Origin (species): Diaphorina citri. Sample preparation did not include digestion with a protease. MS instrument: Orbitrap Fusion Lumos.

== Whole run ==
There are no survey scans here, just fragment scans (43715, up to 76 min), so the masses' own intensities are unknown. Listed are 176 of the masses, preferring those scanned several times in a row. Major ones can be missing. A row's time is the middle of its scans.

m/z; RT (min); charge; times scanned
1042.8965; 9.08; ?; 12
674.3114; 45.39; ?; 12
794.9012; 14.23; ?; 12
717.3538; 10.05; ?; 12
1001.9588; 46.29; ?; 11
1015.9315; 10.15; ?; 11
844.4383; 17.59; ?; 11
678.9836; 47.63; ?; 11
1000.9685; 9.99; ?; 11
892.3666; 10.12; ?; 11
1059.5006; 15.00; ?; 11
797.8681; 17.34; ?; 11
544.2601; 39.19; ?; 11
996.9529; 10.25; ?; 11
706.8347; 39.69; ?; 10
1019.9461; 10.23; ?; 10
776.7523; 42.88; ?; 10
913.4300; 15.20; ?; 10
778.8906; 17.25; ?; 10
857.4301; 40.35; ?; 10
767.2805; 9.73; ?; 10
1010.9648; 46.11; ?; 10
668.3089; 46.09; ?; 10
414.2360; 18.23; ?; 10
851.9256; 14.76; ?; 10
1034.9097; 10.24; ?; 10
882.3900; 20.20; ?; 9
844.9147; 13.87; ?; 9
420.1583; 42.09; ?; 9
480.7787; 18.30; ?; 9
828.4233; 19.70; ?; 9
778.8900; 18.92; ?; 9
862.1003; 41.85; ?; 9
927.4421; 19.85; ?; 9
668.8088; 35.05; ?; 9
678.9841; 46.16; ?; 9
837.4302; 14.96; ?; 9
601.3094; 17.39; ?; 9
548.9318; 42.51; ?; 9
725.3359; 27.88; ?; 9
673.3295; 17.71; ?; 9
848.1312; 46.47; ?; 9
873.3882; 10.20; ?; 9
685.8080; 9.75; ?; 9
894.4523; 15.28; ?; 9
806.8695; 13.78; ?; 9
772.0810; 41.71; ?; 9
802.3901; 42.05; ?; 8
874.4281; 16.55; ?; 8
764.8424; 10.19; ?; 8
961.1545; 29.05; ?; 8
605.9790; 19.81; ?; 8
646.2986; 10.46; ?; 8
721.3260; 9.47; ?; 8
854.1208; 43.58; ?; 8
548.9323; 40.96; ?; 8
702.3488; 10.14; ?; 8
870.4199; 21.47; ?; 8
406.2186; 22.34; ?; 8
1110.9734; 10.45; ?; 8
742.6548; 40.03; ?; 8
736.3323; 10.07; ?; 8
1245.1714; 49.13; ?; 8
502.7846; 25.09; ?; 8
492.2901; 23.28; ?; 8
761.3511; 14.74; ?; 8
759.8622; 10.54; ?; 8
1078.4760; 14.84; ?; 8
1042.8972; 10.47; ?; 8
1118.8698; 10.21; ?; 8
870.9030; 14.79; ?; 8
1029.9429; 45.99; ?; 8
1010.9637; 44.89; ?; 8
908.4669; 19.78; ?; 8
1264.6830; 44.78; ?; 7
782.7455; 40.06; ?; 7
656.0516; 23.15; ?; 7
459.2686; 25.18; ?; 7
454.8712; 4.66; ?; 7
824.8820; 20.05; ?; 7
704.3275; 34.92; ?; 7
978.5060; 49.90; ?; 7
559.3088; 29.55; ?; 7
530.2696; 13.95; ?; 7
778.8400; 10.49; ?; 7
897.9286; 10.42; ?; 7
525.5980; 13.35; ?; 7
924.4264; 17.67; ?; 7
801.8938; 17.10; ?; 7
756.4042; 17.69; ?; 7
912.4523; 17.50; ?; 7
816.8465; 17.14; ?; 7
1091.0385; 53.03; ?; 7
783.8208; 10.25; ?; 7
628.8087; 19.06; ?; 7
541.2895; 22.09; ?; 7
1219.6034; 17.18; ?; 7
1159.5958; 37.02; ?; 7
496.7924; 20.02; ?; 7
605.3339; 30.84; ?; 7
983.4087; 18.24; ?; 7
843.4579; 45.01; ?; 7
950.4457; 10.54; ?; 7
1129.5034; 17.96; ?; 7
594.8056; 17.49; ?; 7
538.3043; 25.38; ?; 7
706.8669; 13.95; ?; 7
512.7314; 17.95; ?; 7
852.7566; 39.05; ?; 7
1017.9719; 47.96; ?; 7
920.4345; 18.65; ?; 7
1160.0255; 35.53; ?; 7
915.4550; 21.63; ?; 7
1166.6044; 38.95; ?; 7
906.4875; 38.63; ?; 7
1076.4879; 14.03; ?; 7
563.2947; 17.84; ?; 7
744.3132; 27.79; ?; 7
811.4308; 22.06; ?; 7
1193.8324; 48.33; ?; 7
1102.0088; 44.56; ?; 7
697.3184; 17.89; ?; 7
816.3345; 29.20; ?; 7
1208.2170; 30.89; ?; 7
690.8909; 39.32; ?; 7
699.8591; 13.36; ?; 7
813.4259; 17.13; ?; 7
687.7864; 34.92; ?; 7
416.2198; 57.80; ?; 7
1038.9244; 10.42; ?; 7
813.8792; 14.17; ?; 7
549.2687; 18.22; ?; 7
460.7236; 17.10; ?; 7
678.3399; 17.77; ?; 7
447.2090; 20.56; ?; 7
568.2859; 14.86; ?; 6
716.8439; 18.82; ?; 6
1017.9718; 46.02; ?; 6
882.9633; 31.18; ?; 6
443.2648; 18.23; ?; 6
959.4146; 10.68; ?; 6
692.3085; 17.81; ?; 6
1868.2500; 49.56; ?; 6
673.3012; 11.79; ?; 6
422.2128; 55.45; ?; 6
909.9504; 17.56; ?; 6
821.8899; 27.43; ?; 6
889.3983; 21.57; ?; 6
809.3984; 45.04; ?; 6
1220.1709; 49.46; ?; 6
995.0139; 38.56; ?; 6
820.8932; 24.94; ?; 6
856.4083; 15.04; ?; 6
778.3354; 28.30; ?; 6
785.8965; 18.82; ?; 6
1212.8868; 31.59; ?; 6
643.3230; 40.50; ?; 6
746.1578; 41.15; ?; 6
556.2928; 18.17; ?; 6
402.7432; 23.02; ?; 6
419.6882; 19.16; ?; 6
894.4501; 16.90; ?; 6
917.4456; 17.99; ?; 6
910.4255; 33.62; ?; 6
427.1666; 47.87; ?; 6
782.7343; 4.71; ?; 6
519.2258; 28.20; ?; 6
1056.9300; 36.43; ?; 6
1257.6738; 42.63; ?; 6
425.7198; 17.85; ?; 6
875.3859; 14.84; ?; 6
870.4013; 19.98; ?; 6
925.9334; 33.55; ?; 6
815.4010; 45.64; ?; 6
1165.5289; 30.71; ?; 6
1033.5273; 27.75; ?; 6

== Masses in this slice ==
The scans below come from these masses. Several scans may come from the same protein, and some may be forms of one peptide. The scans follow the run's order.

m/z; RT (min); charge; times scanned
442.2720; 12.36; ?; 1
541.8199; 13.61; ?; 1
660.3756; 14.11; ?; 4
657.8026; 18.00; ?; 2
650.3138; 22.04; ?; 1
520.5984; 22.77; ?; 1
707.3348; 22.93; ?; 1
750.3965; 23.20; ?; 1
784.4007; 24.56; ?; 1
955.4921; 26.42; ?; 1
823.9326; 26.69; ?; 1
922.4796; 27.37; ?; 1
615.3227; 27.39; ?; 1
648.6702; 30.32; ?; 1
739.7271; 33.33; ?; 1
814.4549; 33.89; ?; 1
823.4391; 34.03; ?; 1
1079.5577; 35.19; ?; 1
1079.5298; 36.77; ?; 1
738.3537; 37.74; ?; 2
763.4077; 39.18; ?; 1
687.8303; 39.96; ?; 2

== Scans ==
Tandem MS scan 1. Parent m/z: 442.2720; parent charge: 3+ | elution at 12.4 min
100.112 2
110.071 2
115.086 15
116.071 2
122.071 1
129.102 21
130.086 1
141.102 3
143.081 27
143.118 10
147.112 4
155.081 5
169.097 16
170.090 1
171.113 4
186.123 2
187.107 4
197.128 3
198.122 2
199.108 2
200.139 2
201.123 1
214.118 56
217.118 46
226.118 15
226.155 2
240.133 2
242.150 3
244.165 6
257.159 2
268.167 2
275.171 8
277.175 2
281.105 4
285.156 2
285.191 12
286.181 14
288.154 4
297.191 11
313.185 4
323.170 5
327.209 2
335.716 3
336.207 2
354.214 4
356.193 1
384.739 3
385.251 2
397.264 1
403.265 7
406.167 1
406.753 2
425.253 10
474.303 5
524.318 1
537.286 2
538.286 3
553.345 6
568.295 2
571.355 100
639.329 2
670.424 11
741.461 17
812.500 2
Assigned peaks: 147.112 y1, 275.171 y3, 403.265 y4, 670.424 y7, 335.716 y7 2+, 741.461 y8, 812.500 y9, 406.753 y9 2+, 186.123 b2, 257.159 b3, 385.251 b4, 129.102 y1-H2O, 130.086 y1-NH3, 200.139 y2-H2O, 201.123 y2-NH3, 169.097 b2-NH3, 240.133 b3-NH3, 425.253 b5-NH3
Suggested sequence: KGAKGAAAAPVKGAK, 99%

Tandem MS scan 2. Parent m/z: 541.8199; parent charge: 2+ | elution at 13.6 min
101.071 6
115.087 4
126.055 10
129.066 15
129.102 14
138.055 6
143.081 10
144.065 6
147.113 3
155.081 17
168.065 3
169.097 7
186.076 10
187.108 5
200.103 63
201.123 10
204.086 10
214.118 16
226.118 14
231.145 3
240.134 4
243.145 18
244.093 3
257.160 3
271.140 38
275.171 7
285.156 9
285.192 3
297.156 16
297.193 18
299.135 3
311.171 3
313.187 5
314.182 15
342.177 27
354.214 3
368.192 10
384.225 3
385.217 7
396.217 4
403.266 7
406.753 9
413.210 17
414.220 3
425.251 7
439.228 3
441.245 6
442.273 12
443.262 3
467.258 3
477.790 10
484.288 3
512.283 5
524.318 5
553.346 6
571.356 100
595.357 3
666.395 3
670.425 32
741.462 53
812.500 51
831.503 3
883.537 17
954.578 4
Assigned peaks: 147.113 y1, 275.171 y3, 403.266 y4, 571.356 y6, 670.425 y7, 741.462 y8, 812.500 y9, 406.753 y9 2+, 883.537 y10, 442.273 y10 2+, 954.578 y11, 477.790 y11 2+, 129.066 b2, 200.103 b3, 271.140 b4, 342.177 b5, 413.210 b6, 512.283 b7, 129.102 y1-H2O, 201.123 y2-NH3, 257.160 y3-H2O, 101.071 a2, 243.145 a4, 314.182 a5, 385.217 a6, 484.288 a7, 115.087 int(AA-CO), 143.081 int(AA), 169.097 int(PA), 214.118 int(AAA), 285.156 int(AAAA), 297.193 int(PAK), 313.187 int(AAAV), 354.214 int(PAKG), 425.251 int(PAKGA)
Suggested sequence: GAAAAAVPAKGAK, 99%

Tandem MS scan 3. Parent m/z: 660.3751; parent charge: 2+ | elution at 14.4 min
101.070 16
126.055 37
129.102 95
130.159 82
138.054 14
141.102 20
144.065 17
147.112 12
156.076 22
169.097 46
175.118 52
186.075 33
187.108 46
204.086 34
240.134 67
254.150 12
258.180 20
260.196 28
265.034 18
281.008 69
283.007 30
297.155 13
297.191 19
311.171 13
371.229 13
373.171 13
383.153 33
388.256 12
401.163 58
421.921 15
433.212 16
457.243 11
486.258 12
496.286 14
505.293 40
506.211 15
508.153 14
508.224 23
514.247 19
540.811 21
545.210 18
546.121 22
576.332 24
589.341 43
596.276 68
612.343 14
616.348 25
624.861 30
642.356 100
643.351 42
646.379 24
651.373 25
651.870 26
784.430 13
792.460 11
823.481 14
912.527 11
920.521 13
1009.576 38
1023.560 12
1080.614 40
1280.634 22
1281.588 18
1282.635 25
Assigned peaks: 187.108 y2, 1009.576 y12, 505.293 y12 2+, 1080.614 y13, 540.811 y13 2+, 589.341 y14 2+, 624.861 y15 2+, 240.134 b3, 311.171 b4, 496.286 b6, 823.481 b10, 169.097 y2-H2O, 616.348 y15-NH3 2+, 651.373 precursor-H2O 2+, 297.191 int(PAK), 651.870 precursor-H2O 2+ iso1
Suggested sequence: AAPAKGAKGAAAPAAP, 90%

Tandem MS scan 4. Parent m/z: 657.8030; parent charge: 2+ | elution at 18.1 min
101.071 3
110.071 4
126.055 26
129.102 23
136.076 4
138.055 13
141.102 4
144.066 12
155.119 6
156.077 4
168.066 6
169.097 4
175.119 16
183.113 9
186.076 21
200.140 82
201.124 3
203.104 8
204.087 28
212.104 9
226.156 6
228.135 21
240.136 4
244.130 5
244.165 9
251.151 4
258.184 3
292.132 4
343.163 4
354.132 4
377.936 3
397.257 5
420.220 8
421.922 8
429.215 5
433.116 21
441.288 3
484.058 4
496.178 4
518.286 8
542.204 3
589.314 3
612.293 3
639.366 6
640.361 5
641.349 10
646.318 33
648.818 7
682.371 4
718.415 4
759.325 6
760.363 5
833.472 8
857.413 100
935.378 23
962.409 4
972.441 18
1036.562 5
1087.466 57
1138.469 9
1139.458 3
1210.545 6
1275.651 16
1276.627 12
Assigned peaks: 175.119 y1, 420.220 y4, 646.318 y6, 760.363 y7, 857.413 y8, 429.215 y8 2+, 972.441 y9, 1087.466 y10, 228.135 b2, 343.163 b3, 200.140 a2, 212.104 int(PN)
Suggested sequence: NIDDPNPESGTR, 99%

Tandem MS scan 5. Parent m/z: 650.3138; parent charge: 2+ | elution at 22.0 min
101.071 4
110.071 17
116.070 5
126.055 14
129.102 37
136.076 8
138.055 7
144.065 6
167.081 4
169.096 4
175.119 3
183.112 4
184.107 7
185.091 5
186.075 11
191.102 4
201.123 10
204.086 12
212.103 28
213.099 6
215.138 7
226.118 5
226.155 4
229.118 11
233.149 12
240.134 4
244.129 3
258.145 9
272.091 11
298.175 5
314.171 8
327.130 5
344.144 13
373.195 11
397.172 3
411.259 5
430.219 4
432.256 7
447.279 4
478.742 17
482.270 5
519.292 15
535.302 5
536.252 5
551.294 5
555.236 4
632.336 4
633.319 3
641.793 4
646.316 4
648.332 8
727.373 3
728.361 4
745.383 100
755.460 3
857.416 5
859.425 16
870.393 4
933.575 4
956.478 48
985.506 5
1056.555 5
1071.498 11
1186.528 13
Assigned peaks: 432.256 y4, 519.292 y5, 648.332 y6, 745.383 y7, 373.195 y7 2+, 859.425 y8, 430.219 y8 2+, 956.478 y9, 478.742 y9 2+, 1071.498 y10, 536.252 y10 2+, 1186.528 y11, 229.118 b2, 344.144 b3, 555.236 b5, 727.373 y7-H2O, 728.361 y7-NH3, 201.123 a2, 641.793 precursor-NH3 2+, 184.107 int(PN-CO), 212.103 int(PN), 327.130 int(DPN)
Suggested sequence: IDDPNPESGTRV, 99%

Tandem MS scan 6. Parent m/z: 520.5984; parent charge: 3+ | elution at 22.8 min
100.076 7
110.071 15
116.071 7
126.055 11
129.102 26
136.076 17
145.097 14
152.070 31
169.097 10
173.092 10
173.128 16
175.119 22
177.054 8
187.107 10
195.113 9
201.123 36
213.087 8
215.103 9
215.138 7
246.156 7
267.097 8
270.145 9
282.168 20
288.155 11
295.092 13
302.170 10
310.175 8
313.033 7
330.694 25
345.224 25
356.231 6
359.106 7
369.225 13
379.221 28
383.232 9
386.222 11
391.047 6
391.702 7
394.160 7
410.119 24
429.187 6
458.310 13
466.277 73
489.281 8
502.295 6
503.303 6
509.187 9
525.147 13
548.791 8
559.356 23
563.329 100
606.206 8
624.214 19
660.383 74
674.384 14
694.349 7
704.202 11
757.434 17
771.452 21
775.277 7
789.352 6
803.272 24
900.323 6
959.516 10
Assigned peaks: 175.119 y1, 246.156 y2, 345.224 y3, 458.310 y4, 559.356 y5, 674.384 y6, 386.222 y7 2+, 959.516 y9, 548.791 y10 2+, 694.349 y12 2+, 173.092 b2, 789.352 b7, 145.097 a2, 110.071 Imm-H, 136.076 Imm-Y
Suggested sequence: ATYQHSTPDTLVAR, 99%

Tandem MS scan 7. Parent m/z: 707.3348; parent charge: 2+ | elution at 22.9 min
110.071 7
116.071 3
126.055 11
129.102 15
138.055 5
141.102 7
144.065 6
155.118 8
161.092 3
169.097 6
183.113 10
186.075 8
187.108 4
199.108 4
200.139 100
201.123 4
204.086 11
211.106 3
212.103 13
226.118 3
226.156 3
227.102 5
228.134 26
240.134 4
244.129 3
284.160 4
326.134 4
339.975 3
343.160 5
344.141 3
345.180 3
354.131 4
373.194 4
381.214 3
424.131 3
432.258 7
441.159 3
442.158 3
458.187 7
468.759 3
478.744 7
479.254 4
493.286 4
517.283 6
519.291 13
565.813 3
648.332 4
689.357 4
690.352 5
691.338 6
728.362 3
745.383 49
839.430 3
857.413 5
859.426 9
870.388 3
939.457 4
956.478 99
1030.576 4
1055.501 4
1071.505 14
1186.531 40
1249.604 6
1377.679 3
Compared with scan 4, this peptide measures about 99.06 Da heavier. Recurring here: scan 4's b2 and b3. Moved by the same mass, divided by the ion's charge: scan 4's y4 to 519.291 (y5 here), y6 to 745.383 (y7 here), y7 to 859.426 (y8 here), y8 to 956.478 (y9 here), y8 2+ to 478.744 (y9 2+ here).
Assigned peaks: 432.258 y4, 519.291 y5, 648.332 y6, 745.383 y7, 373.194 y7 2+, 859.426 y8, 956.478 y9, 478.744 y9 2+, 1071.505 y10, 1186.531 y11, 228.134 b2, 343.160 b3, 458.187 b4, 728.362 y7-NH3, 939.457 y9-NH3, 211.106 b2-NH3, 326.134 b3-NH3, 441.159 b4-NH3, 200.139 a2, 199.108 int(PE-CO), 212.103 int(PN), 227.102 int(PE), 442.158 int(DDPN)
Suggested sequence: NIDDPNPESGTRV, 99%

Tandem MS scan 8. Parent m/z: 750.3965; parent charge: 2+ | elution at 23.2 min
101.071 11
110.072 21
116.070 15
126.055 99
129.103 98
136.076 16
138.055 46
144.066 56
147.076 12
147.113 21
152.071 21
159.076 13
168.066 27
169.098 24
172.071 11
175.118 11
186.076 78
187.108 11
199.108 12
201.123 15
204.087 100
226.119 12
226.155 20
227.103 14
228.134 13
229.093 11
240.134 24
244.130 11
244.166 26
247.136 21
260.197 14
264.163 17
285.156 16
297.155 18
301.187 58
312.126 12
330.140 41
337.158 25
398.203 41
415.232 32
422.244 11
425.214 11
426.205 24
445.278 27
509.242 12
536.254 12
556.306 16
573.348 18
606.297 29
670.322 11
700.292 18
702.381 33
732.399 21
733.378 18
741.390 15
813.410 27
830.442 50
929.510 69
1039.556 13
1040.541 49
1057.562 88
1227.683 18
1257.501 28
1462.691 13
Assigned peaks: 147.113 y1, 260.197 y2, 445.278 y4, 702.381 y6, 830.442 y7, 929.510 y8, 1057.562 y9, 1227.683 y11, 159.076 b2, 330.140 b4, 129.103 y1-H2O, 556.306 y5-NH3, 813.410 y7-NH3, 1039.556 y9-H2O, 1040.541 y9-NH3, 312.126 b4-H2O, 425.214 b5-H2O, 426.205 b5-NH3, 741.390 precursor-H2O 2+, 229.093 int(GNG), 285.156 int(NGI), 101.071 Imm-Q
Suggested sequence: TGNGIQVQEQGQLK, 99%

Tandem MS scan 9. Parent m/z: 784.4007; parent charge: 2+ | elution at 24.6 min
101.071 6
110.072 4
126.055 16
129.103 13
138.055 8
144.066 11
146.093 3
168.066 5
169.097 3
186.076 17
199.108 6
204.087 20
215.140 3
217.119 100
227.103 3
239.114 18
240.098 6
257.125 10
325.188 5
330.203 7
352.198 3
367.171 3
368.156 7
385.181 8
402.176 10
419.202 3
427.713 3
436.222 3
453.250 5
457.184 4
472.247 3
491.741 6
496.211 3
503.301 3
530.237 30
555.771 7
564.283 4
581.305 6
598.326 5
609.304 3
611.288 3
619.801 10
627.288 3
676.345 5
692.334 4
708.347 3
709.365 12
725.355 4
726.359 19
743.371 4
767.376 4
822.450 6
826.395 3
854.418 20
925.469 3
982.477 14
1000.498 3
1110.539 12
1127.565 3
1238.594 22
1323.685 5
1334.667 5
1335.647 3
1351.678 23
Assigned peaks: 217.119 y2, 330.203 y3, 239.114 b2, 402.176 b3, 530.237 b4, 627.288 b5, 726.359 b6, 854.418 b7, 427.713 b7 2+, 982.477 b8, 491.741 b8 2+, 1110.539 b9, 555.771 b9 2+, 1238.594 b10, 619.801 b10 2+, 1351.678 b11, 676.345 b11 2+, 199.108 y2-H2O, 725.355 y12-NH3 2+, 708.347 b6-H2O, 419.202 b7-NH3 2+, 611.288 b10-NH3 2+, 1323.685 a11, 257.125 int(QQ), 325.188 int(QPV), 385.181 int(QQQ), 453.250 int(QPVQ), 581.305 int(PVQQQ), 709.365 int(PVQQQQ), 101.071 Imm-Q, 110.072 Imm-H
Suggested sequence: THYQPVQQQQLPT, 99%

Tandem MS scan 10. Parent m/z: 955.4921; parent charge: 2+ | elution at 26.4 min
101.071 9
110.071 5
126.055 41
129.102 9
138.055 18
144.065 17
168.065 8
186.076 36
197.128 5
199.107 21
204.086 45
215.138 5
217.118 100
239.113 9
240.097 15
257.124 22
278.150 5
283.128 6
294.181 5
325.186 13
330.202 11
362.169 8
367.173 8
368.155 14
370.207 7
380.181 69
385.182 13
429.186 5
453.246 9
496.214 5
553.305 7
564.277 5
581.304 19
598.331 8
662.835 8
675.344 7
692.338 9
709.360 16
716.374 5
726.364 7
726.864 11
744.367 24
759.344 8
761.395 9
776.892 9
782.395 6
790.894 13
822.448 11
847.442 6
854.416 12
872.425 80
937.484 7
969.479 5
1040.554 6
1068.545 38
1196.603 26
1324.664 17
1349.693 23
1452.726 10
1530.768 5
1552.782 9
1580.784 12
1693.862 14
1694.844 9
Relative to scan 9, this peptide measures about 342.18 Da heavier. Recurring here: that scan's y2 and y3. Shifted by that mass: scan 9's b2 to 581.304 (b5 here), b3 to 744.367 (b6 here), b4 to 872.425 (b7 here), b5 to 969.479 (b8 here), b6 to 1068.545 (b9 here).
Assigned peaks: 217.118 y2, 330.202 y3, 215.138 b2, 581.304 b5, 744.367 b6, 872.425 b7, 969.479 b8, 1068.545 b9, 1196.603 b10, 1324.664 b11, 662.835 b11 2+, 1452.726 b12, 726.864 b12 2+, 1580.784 b13, 790.894 b13 2+, 1693.862 b14, 847.442 b14 2+, 199.107 y2-H2O, 197.128 b2-H2O, 325.186 b3-H2O, 564.277 b5-NH3, 854.416 b7-H2O, 716.374 a6, 1040.554 a9, 1552.782 a13, 239.113 int(TH), 257.124 int(QQ), 367.173 int(QTH), 370.207 int(QQL), 385.182 int(QQQ), 429.186 int(HYQ), 453.246 int(QPVQ), 709.360 int(PVQQQQ), 101.071 Imm-Q, 110.071 Imm-H
Suggested sequence: LTQTHYQPVQQQQLPT, 99%

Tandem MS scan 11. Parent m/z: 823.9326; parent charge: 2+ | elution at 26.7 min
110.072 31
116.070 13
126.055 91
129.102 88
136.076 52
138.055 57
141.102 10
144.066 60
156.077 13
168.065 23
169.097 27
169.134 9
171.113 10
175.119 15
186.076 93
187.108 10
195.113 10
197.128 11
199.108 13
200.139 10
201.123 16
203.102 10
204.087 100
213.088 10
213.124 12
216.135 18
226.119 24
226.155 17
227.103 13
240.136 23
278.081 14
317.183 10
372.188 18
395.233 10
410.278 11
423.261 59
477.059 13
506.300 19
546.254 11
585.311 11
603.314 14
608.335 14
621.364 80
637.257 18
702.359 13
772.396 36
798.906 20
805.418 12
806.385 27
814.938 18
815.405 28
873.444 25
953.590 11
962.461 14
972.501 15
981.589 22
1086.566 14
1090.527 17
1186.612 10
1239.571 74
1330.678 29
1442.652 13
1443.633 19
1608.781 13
Assigned peaks: 175.119 y1, 772.396 y7, 873.444 y8, 1330.678 y12, 216.135 b2, 317.183 b3, 199.108 b2-NH3
Suggested sequence: SKTPFNVTPGSEQVR, 90%

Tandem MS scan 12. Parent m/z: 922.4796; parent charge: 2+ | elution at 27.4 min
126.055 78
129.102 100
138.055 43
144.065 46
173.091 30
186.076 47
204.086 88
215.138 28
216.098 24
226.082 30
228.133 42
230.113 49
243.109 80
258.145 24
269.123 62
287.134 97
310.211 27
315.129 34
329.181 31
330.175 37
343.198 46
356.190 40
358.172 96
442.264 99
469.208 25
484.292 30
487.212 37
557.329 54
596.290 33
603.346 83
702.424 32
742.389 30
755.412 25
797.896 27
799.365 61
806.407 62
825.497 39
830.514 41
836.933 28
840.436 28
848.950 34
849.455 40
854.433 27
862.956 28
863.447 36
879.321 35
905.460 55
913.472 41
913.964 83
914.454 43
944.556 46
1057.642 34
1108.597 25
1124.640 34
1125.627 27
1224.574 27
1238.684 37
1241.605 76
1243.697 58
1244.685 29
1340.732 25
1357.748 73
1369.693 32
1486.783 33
Assigned peaks: 603.346 y5, 702.424 y6, 830.514 y7, 944.556 y8, 1057.642 y9, 1243.697 y11, 1357.748 y12, 1486.783 y13, 173.091 b2, 287.134 b3, 358.172 b4, 487.212 b5, 1241.605 b12, 1369.693 b13, 742.389 b14 2+, 806.407 b15 2+, 862.956 b16 2+, 215.138 y2-H2O, 343.198 y3-H2O, 1340.732 y12-NH3, 269.123 b3-H2O, 469.208 b5-H2O, 1224.574 b12-NH3, 797.896 b15-NH3 2+, 854.433 b16-NH3 2+, 330.175 a4, 913.472 precursor-H2O 2+, 913.964 precursor-NH3 2+, 216.098 int(TN), 228.133 int(LN), 243.109 int(NQ), 315.129 int(NAE), 356.190 int(NQL)
Suggested sequence: ATNAENGELNKVKNQLT, 99%

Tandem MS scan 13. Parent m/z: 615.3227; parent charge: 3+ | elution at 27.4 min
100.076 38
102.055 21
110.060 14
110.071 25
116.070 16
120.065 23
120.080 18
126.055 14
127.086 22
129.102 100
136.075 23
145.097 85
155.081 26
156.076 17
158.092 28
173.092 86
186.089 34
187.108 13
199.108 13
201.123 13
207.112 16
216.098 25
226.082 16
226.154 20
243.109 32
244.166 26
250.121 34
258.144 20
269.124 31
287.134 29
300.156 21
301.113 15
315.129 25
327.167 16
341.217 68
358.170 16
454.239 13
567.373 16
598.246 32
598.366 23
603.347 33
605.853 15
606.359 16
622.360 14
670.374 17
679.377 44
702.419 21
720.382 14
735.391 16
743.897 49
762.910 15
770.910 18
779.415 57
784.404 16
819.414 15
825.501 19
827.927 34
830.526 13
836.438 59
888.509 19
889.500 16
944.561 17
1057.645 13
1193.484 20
The same neutral mass as scan 12, in a different charge state and at about the same time. The peaks in common include that scan's b2, b3, b4, y5, y6, y7, y8 and y9.
Assigned peaks: 120.065 y1, 603.347 y5, 702.419 y6, 830.526 y7, 944.561 y8, 1057.645 y9, 622.360 y11 2+, 679.377 y12 2+, 743.897 y13 2+, 779.415 y14 2+, 836.438 y15 2+, 173.092 b2, 287.134 b3, 358.170 b4, 102.055 y1-H2O, 670.374 y12-H2O 2+, 735.391 y13-NH3 2+, 770.910 y14-NH3 2+, 827.927 y15-NH3 2+, 155.081 b2-H2O, 269.124 b3-H2O, 145.097 a2, 158.092 int(NA-CO), 186.089 int(NA), 216.098 int(TN), 243.109 int(NQ), 300.156 int(GEL), 301.113 int(ENG), 315.129 int(NAE)
Suggested sequence: ATNAENGELNKVKNQLT, 99%

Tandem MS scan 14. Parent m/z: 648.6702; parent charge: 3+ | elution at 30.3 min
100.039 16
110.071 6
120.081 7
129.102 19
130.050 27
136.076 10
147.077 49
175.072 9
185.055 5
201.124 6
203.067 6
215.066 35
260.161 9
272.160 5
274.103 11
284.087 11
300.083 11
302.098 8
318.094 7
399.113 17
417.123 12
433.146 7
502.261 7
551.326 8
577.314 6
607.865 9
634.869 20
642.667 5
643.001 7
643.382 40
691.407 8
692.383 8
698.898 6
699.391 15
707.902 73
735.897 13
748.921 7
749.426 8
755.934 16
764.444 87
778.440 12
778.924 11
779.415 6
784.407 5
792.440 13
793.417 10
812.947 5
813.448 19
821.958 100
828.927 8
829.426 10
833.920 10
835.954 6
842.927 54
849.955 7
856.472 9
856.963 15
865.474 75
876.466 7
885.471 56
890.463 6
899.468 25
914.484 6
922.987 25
Assigned peaks: 147.077 y1, 260.161 y2, 551.326 y9 2+, 607.865 y10 2+, 643.382 y11 2+, 707.902 y12 2+, 764.444 y13 2+, 821.958 y14 2+, 865.474 y15 2+, 577.314 y15 3+, 922.987 y16 2+, 100.039 b1, 215.066 b2, 302.098 b3, 417.123 b4, 842.927 b15 2+, 899.468 b16 2+, 130.050 y1-NH3, 634.869 y11-NH3 2+, 698.898 y12-H2O 2+, 699.391 y12-NH3 2+, 755.934 y13-NH3 2+, 812.947 y14-H2O 2+, 813.448 y14-NH3 2+, 856.472 y15-H2O 2+, 856.963 y15-NH3 2+, 284.087 b3-H2O, 399.113 b4-H2O, 833.920 b15-H2O 2+, 890.463 b16-H2O 2+, 274.103 a3, 642.667 precursor-H2O 3+, 643.001 precursor-NH3 3+, 175.072 int(DS-CO), 185.055 int(DS-H2O), 203.067 int(DS), 300.083 int(DSD-H2O), 318.094 int(DSD)
Suggested sequence: [+42.0106]-GDSDLEAIRAKRMAQIQ, 99%

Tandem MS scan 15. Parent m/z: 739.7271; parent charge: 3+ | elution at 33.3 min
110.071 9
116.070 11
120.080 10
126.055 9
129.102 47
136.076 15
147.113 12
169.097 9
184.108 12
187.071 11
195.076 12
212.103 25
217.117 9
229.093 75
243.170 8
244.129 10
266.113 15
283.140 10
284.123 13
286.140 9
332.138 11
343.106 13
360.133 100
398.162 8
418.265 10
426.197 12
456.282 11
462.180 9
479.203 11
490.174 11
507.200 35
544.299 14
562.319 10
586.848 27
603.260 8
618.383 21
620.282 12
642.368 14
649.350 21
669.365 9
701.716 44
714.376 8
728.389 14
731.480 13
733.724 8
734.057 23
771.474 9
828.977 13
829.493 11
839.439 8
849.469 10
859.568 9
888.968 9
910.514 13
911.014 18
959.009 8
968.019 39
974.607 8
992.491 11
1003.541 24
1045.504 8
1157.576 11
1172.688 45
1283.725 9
Assigned peaks: 147.113 y1, 418.265 y4, 618.383 y6, 731.480 y7, 859.568 y8, 1172.688 y11, 586.848 y11 2+, 771.474 y14 2+, 828.977 y15 2+, 910.514 y16 2+, 968.019 y17 2+, 1003.541 y18 2+, 669.365 y18 3+, 701.716 y19 3+, 212.103 b2, 283.140 b3, 398.162 b4, 1045.504 b9, 129.102 y1-H2O, 243.170 y2-NH3, 1283.725 y12-NH3, 642.368 y12-NH3 2+, 959.009 y17-H2O 2+, 195.076 b2-NH3, 266.113 b3-NH3, 184.108 a2, 733.724 precursor-H2O 3+, 734.057 precursor-NH3 3+, 284.123 int(PAD), 136.076 Imm-Y, 911.014 y16 2+ iso1
Suggested sequence: NPADYDKIQPTDKISITGLK, 99%

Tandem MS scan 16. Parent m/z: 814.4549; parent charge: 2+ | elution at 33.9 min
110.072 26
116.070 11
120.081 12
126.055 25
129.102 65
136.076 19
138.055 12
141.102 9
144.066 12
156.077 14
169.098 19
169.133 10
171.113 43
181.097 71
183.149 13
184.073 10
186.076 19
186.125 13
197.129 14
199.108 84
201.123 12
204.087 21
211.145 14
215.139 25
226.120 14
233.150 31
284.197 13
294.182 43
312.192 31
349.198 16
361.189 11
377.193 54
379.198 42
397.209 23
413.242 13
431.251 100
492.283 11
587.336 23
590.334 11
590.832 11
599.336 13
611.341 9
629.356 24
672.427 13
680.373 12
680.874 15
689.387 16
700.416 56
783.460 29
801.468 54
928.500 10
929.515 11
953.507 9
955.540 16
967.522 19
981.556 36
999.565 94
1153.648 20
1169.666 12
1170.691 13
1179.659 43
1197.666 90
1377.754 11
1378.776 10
Assigned peaks: 233.150 y2, 431.251 y4, 629.356 y6, 928.500 y9, 169.098 b2, 377.193 b4, 587.336 b6, 700.416 b7, 801.468 b8, 999.565 b10, 1197.666 b12, 599.336 b12 2+, 215.139 y2-H2O, 413.242 y4-H2O, 611.341 y6-H2O, 783.460 b8-H2O, 981.556 b10-H2O, 1179.659 b12-H2O, 590.334 b12-H2O 2+, 1377.754 b14-H2O, 689.387 b14-H2O 2+, 141.102 a2, 349.198 a4, 1169.666 a12, 171.113 int(TP-CO), 181.097 int(TP-H2O), 183.149 int(PI-CO), 199.108 int(TP), 211.145 int(PI), 294.182 int(ITP-H2O), 312.192 int(ITP), 397.209 int(TPTP), 110.072 Imm-H, 590.832 b12-H2O 2+ iso1
Suggested sequence: APAHPIITPTPTPTIT, 99%

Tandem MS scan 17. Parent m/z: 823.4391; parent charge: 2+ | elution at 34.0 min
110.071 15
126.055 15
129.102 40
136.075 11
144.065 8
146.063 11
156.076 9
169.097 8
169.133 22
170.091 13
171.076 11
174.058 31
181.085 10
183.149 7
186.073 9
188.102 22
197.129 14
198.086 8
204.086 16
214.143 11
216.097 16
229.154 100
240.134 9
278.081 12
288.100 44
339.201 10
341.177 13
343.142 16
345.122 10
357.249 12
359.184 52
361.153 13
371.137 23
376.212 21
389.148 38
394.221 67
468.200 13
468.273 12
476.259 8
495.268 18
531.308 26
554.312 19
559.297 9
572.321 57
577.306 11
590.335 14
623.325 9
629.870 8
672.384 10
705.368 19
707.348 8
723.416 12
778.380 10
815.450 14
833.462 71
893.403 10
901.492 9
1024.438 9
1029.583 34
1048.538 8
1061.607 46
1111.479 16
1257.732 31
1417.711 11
Assigned peaks: 229.154 y2, 357.249 y3, 723.416 y6, 1061.607 y9, 531.308 y9 2+, 1257.732 y11, 174.058 b1, 288.100 b2, 389.148 b3, 1417.711 b12, 833.462 y7-H2O, 371.137 b3-H2O, 778.380 b7-NH3, 146.063 a1, 361.153 a3, 169.133 int(PV-CO), 188.102 int(NT-CO), 197.129 int(PV), 198.086 int(NT-H2O), 216.097 int(NT), 339.201 int(PIQ), 476.259 int(PIQH), 495.268 int(HTQK), 577.306 int(PIQHT), 672.384 int(PVPIQH), 705.368 int(PIQHTQ), 110.071 Imm-H
Suggested sequence: [+42.0106]-MNTPVPIQHTQKPL, 99%

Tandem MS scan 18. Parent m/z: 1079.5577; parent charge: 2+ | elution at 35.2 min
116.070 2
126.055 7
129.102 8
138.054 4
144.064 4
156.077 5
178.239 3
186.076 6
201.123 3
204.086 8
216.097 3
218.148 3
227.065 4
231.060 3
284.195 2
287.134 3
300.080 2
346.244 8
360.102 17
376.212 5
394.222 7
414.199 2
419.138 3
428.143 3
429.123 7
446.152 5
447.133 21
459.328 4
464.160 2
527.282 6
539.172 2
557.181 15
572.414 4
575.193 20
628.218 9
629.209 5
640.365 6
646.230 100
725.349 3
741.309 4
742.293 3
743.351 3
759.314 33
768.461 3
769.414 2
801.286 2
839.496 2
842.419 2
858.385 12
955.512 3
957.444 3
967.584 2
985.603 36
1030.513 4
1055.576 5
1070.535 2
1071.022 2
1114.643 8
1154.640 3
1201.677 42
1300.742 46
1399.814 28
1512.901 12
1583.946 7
Assigned peaks: 218.148 y2, 346.244 y3, 459.328 y4, 572.414 y5, 985.603 y9, 1114.643 y10, 1201.677 y11, 1300.742 y12, 1399.814 y13, 1512.901 y14, 1583.946 y15, 360.102 b3, 447.133 b4, 575.193 b5, 646.230 b6, 759.314 b7, 858.385 b8, 957.444 b9, 129.102 y1-H2O, 201.123 y2-NH3, 967.584 y9-H2O, 227.065 b2-H2O, 429.123 b4-H2O, 557.181 b5-H2O, 628.218 b6-H2O, 629.209 b6-NH3, 741.309 b7-H2O, 742.293 b7-NH3, 419.138 a4, 216.097 int(SQ), 231.060 int(DD), 284.195 int(ALV), 287.134 int(SQA), 414.199 int(PSTQ), 446.152 int(DDSQ), 527.282 int(PSTQL), 640.365 int(PSTQLI)
Suggested sequence: [+42.0106]-SDDSQALVVSEPSTQLIKAK, 90%

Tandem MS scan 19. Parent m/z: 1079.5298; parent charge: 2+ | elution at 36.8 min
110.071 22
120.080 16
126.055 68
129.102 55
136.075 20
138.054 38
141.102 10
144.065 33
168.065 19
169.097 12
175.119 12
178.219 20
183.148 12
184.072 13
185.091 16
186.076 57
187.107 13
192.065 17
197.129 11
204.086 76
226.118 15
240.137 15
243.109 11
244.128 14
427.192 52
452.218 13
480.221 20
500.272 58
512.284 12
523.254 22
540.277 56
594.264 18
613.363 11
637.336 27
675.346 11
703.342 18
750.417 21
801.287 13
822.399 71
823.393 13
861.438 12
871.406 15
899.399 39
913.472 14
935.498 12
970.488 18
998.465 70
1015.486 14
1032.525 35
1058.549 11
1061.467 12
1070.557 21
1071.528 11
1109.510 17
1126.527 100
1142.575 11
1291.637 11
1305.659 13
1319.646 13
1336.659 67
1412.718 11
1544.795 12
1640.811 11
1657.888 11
Assigned peaks: 822.399 y8, 935.498 y9, 1032.525 y10, 480.221 b4, 594.264 b5, 899.399 b8, 998.465 b9, 1126.527 b10, 1336.659 b12, 1142.575 y11-H2O, 1109.510 b10-NH3, 1319.646 b12-NH3, 871.406 a8, 243.109 int(GGQ), 427.192 int(PSGGQ), 540.277 int(PSGGQI), 110.071 Imm-H, 120.080 Imm-F, 136.075 Imm-Y
Suggested sequence: HENVNTGFVQPLPSGGQIYT, 90%

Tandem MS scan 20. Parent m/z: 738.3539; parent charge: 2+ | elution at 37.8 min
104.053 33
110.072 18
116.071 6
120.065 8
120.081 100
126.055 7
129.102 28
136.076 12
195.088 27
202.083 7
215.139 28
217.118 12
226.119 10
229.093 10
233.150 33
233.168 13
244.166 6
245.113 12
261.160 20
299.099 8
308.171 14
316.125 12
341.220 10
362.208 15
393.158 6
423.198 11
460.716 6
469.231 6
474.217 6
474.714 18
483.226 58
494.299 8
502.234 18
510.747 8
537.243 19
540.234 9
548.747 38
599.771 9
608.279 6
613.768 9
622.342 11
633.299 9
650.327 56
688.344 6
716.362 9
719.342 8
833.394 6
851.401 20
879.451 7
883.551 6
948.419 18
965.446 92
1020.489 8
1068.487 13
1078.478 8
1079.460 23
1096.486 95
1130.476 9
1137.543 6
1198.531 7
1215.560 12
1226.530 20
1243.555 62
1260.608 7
Assigned peaks: 120.065 y1, 233.150 y2, 195.088 b2, 308.171 b3, 423.198 b4, 537.243 b5, 650.327 b6, 851.401 b8, 965.446 b9, 483.226 b9 2+, 1096.486 b10, 548.747 b10 2+, 1243.555 b11, 215.139 y2-H2O, 362.208 y3-H2O, 608.279 y5-NH3, 633.299 b6-NH3, 719.342 b7-H2O, 833.394 b8-H2O, 948.419 b9-NH3, 474.217 b9-H2O 2+, 474.714 b9-NH3 2+, 1078.478 b10-H2O, 1079.460 b10-NH3, 540.234 b10-NH3 2+, 1226.530 b11-NH3, 613.768 b11-NH3 2+, 1068.487 a10, 1215.560 a11, 202.083 int(SN), 229.093 int(NN), 261.160 int(FL), 316.125 int(SNN), 393.158 int(NMF), 104.053 Imm-M, 110.072 Imm-H, 120.081 Imm-F
Suggested sequence: GHLDNISNNMFLT, 99%

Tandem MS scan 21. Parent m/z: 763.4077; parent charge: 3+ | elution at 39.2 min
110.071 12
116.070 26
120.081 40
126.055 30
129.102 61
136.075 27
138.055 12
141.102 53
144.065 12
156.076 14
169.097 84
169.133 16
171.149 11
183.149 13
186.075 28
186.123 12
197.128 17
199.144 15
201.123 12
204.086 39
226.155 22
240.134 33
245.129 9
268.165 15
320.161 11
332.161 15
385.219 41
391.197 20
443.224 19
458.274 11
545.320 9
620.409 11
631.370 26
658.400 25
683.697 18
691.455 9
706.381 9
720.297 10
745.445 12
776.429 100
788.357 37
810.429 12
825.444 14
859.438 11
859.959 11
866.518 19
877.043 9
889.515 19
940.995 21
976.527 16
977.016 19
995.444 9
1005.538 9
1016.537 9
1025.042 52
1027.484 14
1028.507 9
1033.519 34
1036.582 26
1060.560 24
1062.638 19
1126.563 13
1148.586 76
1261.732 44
Assigned peaks: 776.429 y6, 889.515 y7, 1036.582 y8, 1261.732 y10, 631.370 y10 2+, 940.995 y15 2+, 1025.042 y17 2+, 683.697 y17 3+, 1060.560 y18 2+, 169.097 b2, 240.134 b3, 1027.484 b10, 1016.537 y17-NH3 2+, 141.102 a2, 332.161 int(PAY), 120.081 Imm-F, 136.075 Imm-Y
Suggested sequence: APAPAYVNQDPKFIPIVRYE, 90%

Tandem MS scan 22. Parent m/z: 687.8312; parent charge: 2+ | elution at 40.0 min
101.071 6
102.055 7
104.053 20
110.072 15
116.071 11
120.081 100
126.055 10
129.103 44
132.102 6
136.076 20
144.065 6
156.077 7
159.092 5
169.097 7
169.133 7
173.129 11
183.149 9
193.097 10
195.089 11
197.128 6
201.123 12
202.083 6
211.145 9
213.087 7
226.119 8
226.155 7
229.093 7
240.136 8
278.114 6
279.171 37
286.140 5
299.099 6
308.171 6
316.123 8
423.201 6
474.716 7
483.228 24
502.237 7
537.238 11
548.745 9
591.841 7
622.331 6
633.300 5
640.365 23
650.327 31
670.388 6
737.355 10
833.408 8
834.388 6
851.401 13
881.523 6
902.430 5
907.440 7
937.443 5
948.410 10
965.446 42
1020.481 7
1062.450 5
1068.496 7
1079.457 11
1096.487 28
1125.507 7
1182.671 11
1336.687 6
Compared with scan 20, this peptide measures about 101.05 Da lighter. The peaks in common include scan 20's b4, b5, b6, b8, b9, b9 2+, b10 and b10 2+. Moved by the same mass: scan 20's y2 to 132.102 (y1 here).
Assigned peaks: 132.102 y1, 279.171 y2, 195.089 b2, 308.171 b3, 423.201 b4, 537.238 b5, 650.327 b6, 737.355 b7, 851.401 b8, 965.446 b9, 483.228 b9 2+, 1096.487 b10, 548.745 b10 2+, 633.300 b6-NH3, 834.388 b8-NH3, 948.410 b9-NH3, 474.716 b9-NH3 2+, 1079.457 b10-NH3, 622.331 a6, 1068.496 a10, 173.129 int(IS-CO), 201.123 int(IS), 202.083 int(SN), 229.093 int(NN), 316.123 int(SNN), 104.053 Imm-M, 110.072 Imm-H, 120.081 Imm-F
Suggested sequence: GHLDNISNNMFL, 99%

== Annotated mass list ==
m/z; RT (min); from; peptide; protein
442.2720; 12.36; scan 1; KGAKGAAAAPVKGAK; Small ribosomal subunit protein eS6 (A0A3Q0INC1)
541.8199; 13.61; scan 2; GAAAAAVPAKGAK; Small ribosomal subunit protein eS6 (A0A3Q0INC1)
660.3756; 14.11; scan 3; AAPAKGAKGAAAPAAP; -
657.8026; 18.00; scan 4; NIDDPNPESGTR; Uncharacterized protein LOC103513319 (A0A1S3D806)
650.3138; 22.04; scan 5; IDDPNPESGTRV; Uncharacterized protein LOC103513319 (A0A1S3D806)
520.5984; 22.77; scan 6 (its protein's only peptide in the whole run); ATYQHSTPDTLVAR; GAS2-like protein 3 (A0A3Q0J3F2) (rests on one peptide)
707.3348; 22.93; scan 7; NIDDPNPESGTRV; Uncharacterized protein LOC103513319 (A0A1S3D806)
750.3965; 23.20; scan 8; TGNGIQVQEQGQLK; Endocuticle structural glycoprotein SgAbd-2-like isoform X1 (A0A1S4EFG5)
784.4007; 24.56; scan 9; THYQPVQQQQLPT; LOW QUALITY PROTEIN: titin (A0A3Q0IN52)
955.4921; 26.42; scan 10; LTQTHYQPVQQQQLPT; LOW QUALITY PROTEIN: titin (A0A3Q0IN52)
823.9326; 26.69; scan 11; SKTPFNVTPGSEQVR; Aconitate hydratase, mitochondrial (A0A3Q0IZI1)
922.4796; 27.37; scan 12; ATNAENGELNKVKNQLT; Aconitate hydratase, mitochondrial (A0A3Q0IZI1)
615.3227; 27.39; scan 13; ATNAENGELNKVKNQLT; Aconitate hydratase, mitochondrial (A0A3Q0IZI1)
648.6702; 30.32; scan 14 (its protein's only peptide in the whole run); [+42.0106]-GDSDLEAIRAKRMAQIQ; Programmed cell death protein 5 isoform X1 (A0A3Q0IK12) (rests on one peptide)
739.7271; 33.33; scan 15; NPADYDKIQPTDKISITGLK; Aconitate hydratase, mitochondrial (A0A3Q0IZI1)
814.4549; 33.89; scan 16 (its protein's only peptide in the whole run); APAHPIITPTPTPTIT; ADP-ribosylation factor GTPase-activating protein 2-like (A0A1S4ET80) (rests on one peptide)
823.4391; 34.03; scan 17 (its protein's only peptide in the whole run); [+42.0106]-MNTPVPIQHTQKPL; Uncharacterized protein LOC113473310 (A0A3Q0JKB9) (rests on one peptide)
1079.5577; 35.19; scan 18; [+42.0106]-SDDSQALVVSEPSTQLIKAK; Uncharacterized protein LOC103522103 (A0A1S3DPE4)
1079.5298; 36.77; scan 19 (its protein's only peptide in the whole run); HENVNTGFVQPLPSGGQIYT; ATP-dependent RNA helicase glh-2-like (A0A3Q0IQR1) (rests on one peptide)
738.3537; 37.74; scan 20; GHLDNISNNMFLT; Aconitate hydratase, mitochondrial (A0A3Q0IZI1)
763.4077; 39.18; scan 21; APAPAYVNQDPKFIPIVRYE; Endocuticle structural glycoprotein SgAbd-2-like isoform X1 (A0A1S4EFG5)
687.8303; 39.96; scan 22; GHLDNISNNMFL; Aconitate hydratase, mitochondrial (A0A3Q0IZI1)

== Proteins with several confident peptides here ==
- Scans 1 and 2: 2 peptides of Small ribosomal subunit protein eS6 (LOC103506970, A0A3Q0INC1). These scans cover residues 213-240 of its 290 residues.
- Scans 4, 5 and 7: 3 peptides of Uncharacterized protein LOC103513319 (LOC103513319, A0A1S3D806). These scans cover residues 49-61 of its 115 residues.
- Scans 8 and 21: 2 peptides of Endocuticle structural glycoprotein SgAbd-2-like isoform X1 (LOC103512170, A0A1S4EFG5). These scans cover residues 25-44 and 59-72 of its 175 residues.
- Scans 9 and 10: 2 peptides of LOW QUALITY PROTEIN: titin (LOC103524768, A0A3Q0IN52). These scans cover residues 60-75 of its 4619 residues.
- Scans 11, 12, 13, 15, 20 and 22: 5 peptides of Aconitate hydratase, mitochondrial (LOC103510188, A0A3Q0IZI1). These scans cover residues 416-430, 614-643 and 717-736 of its 788 residues.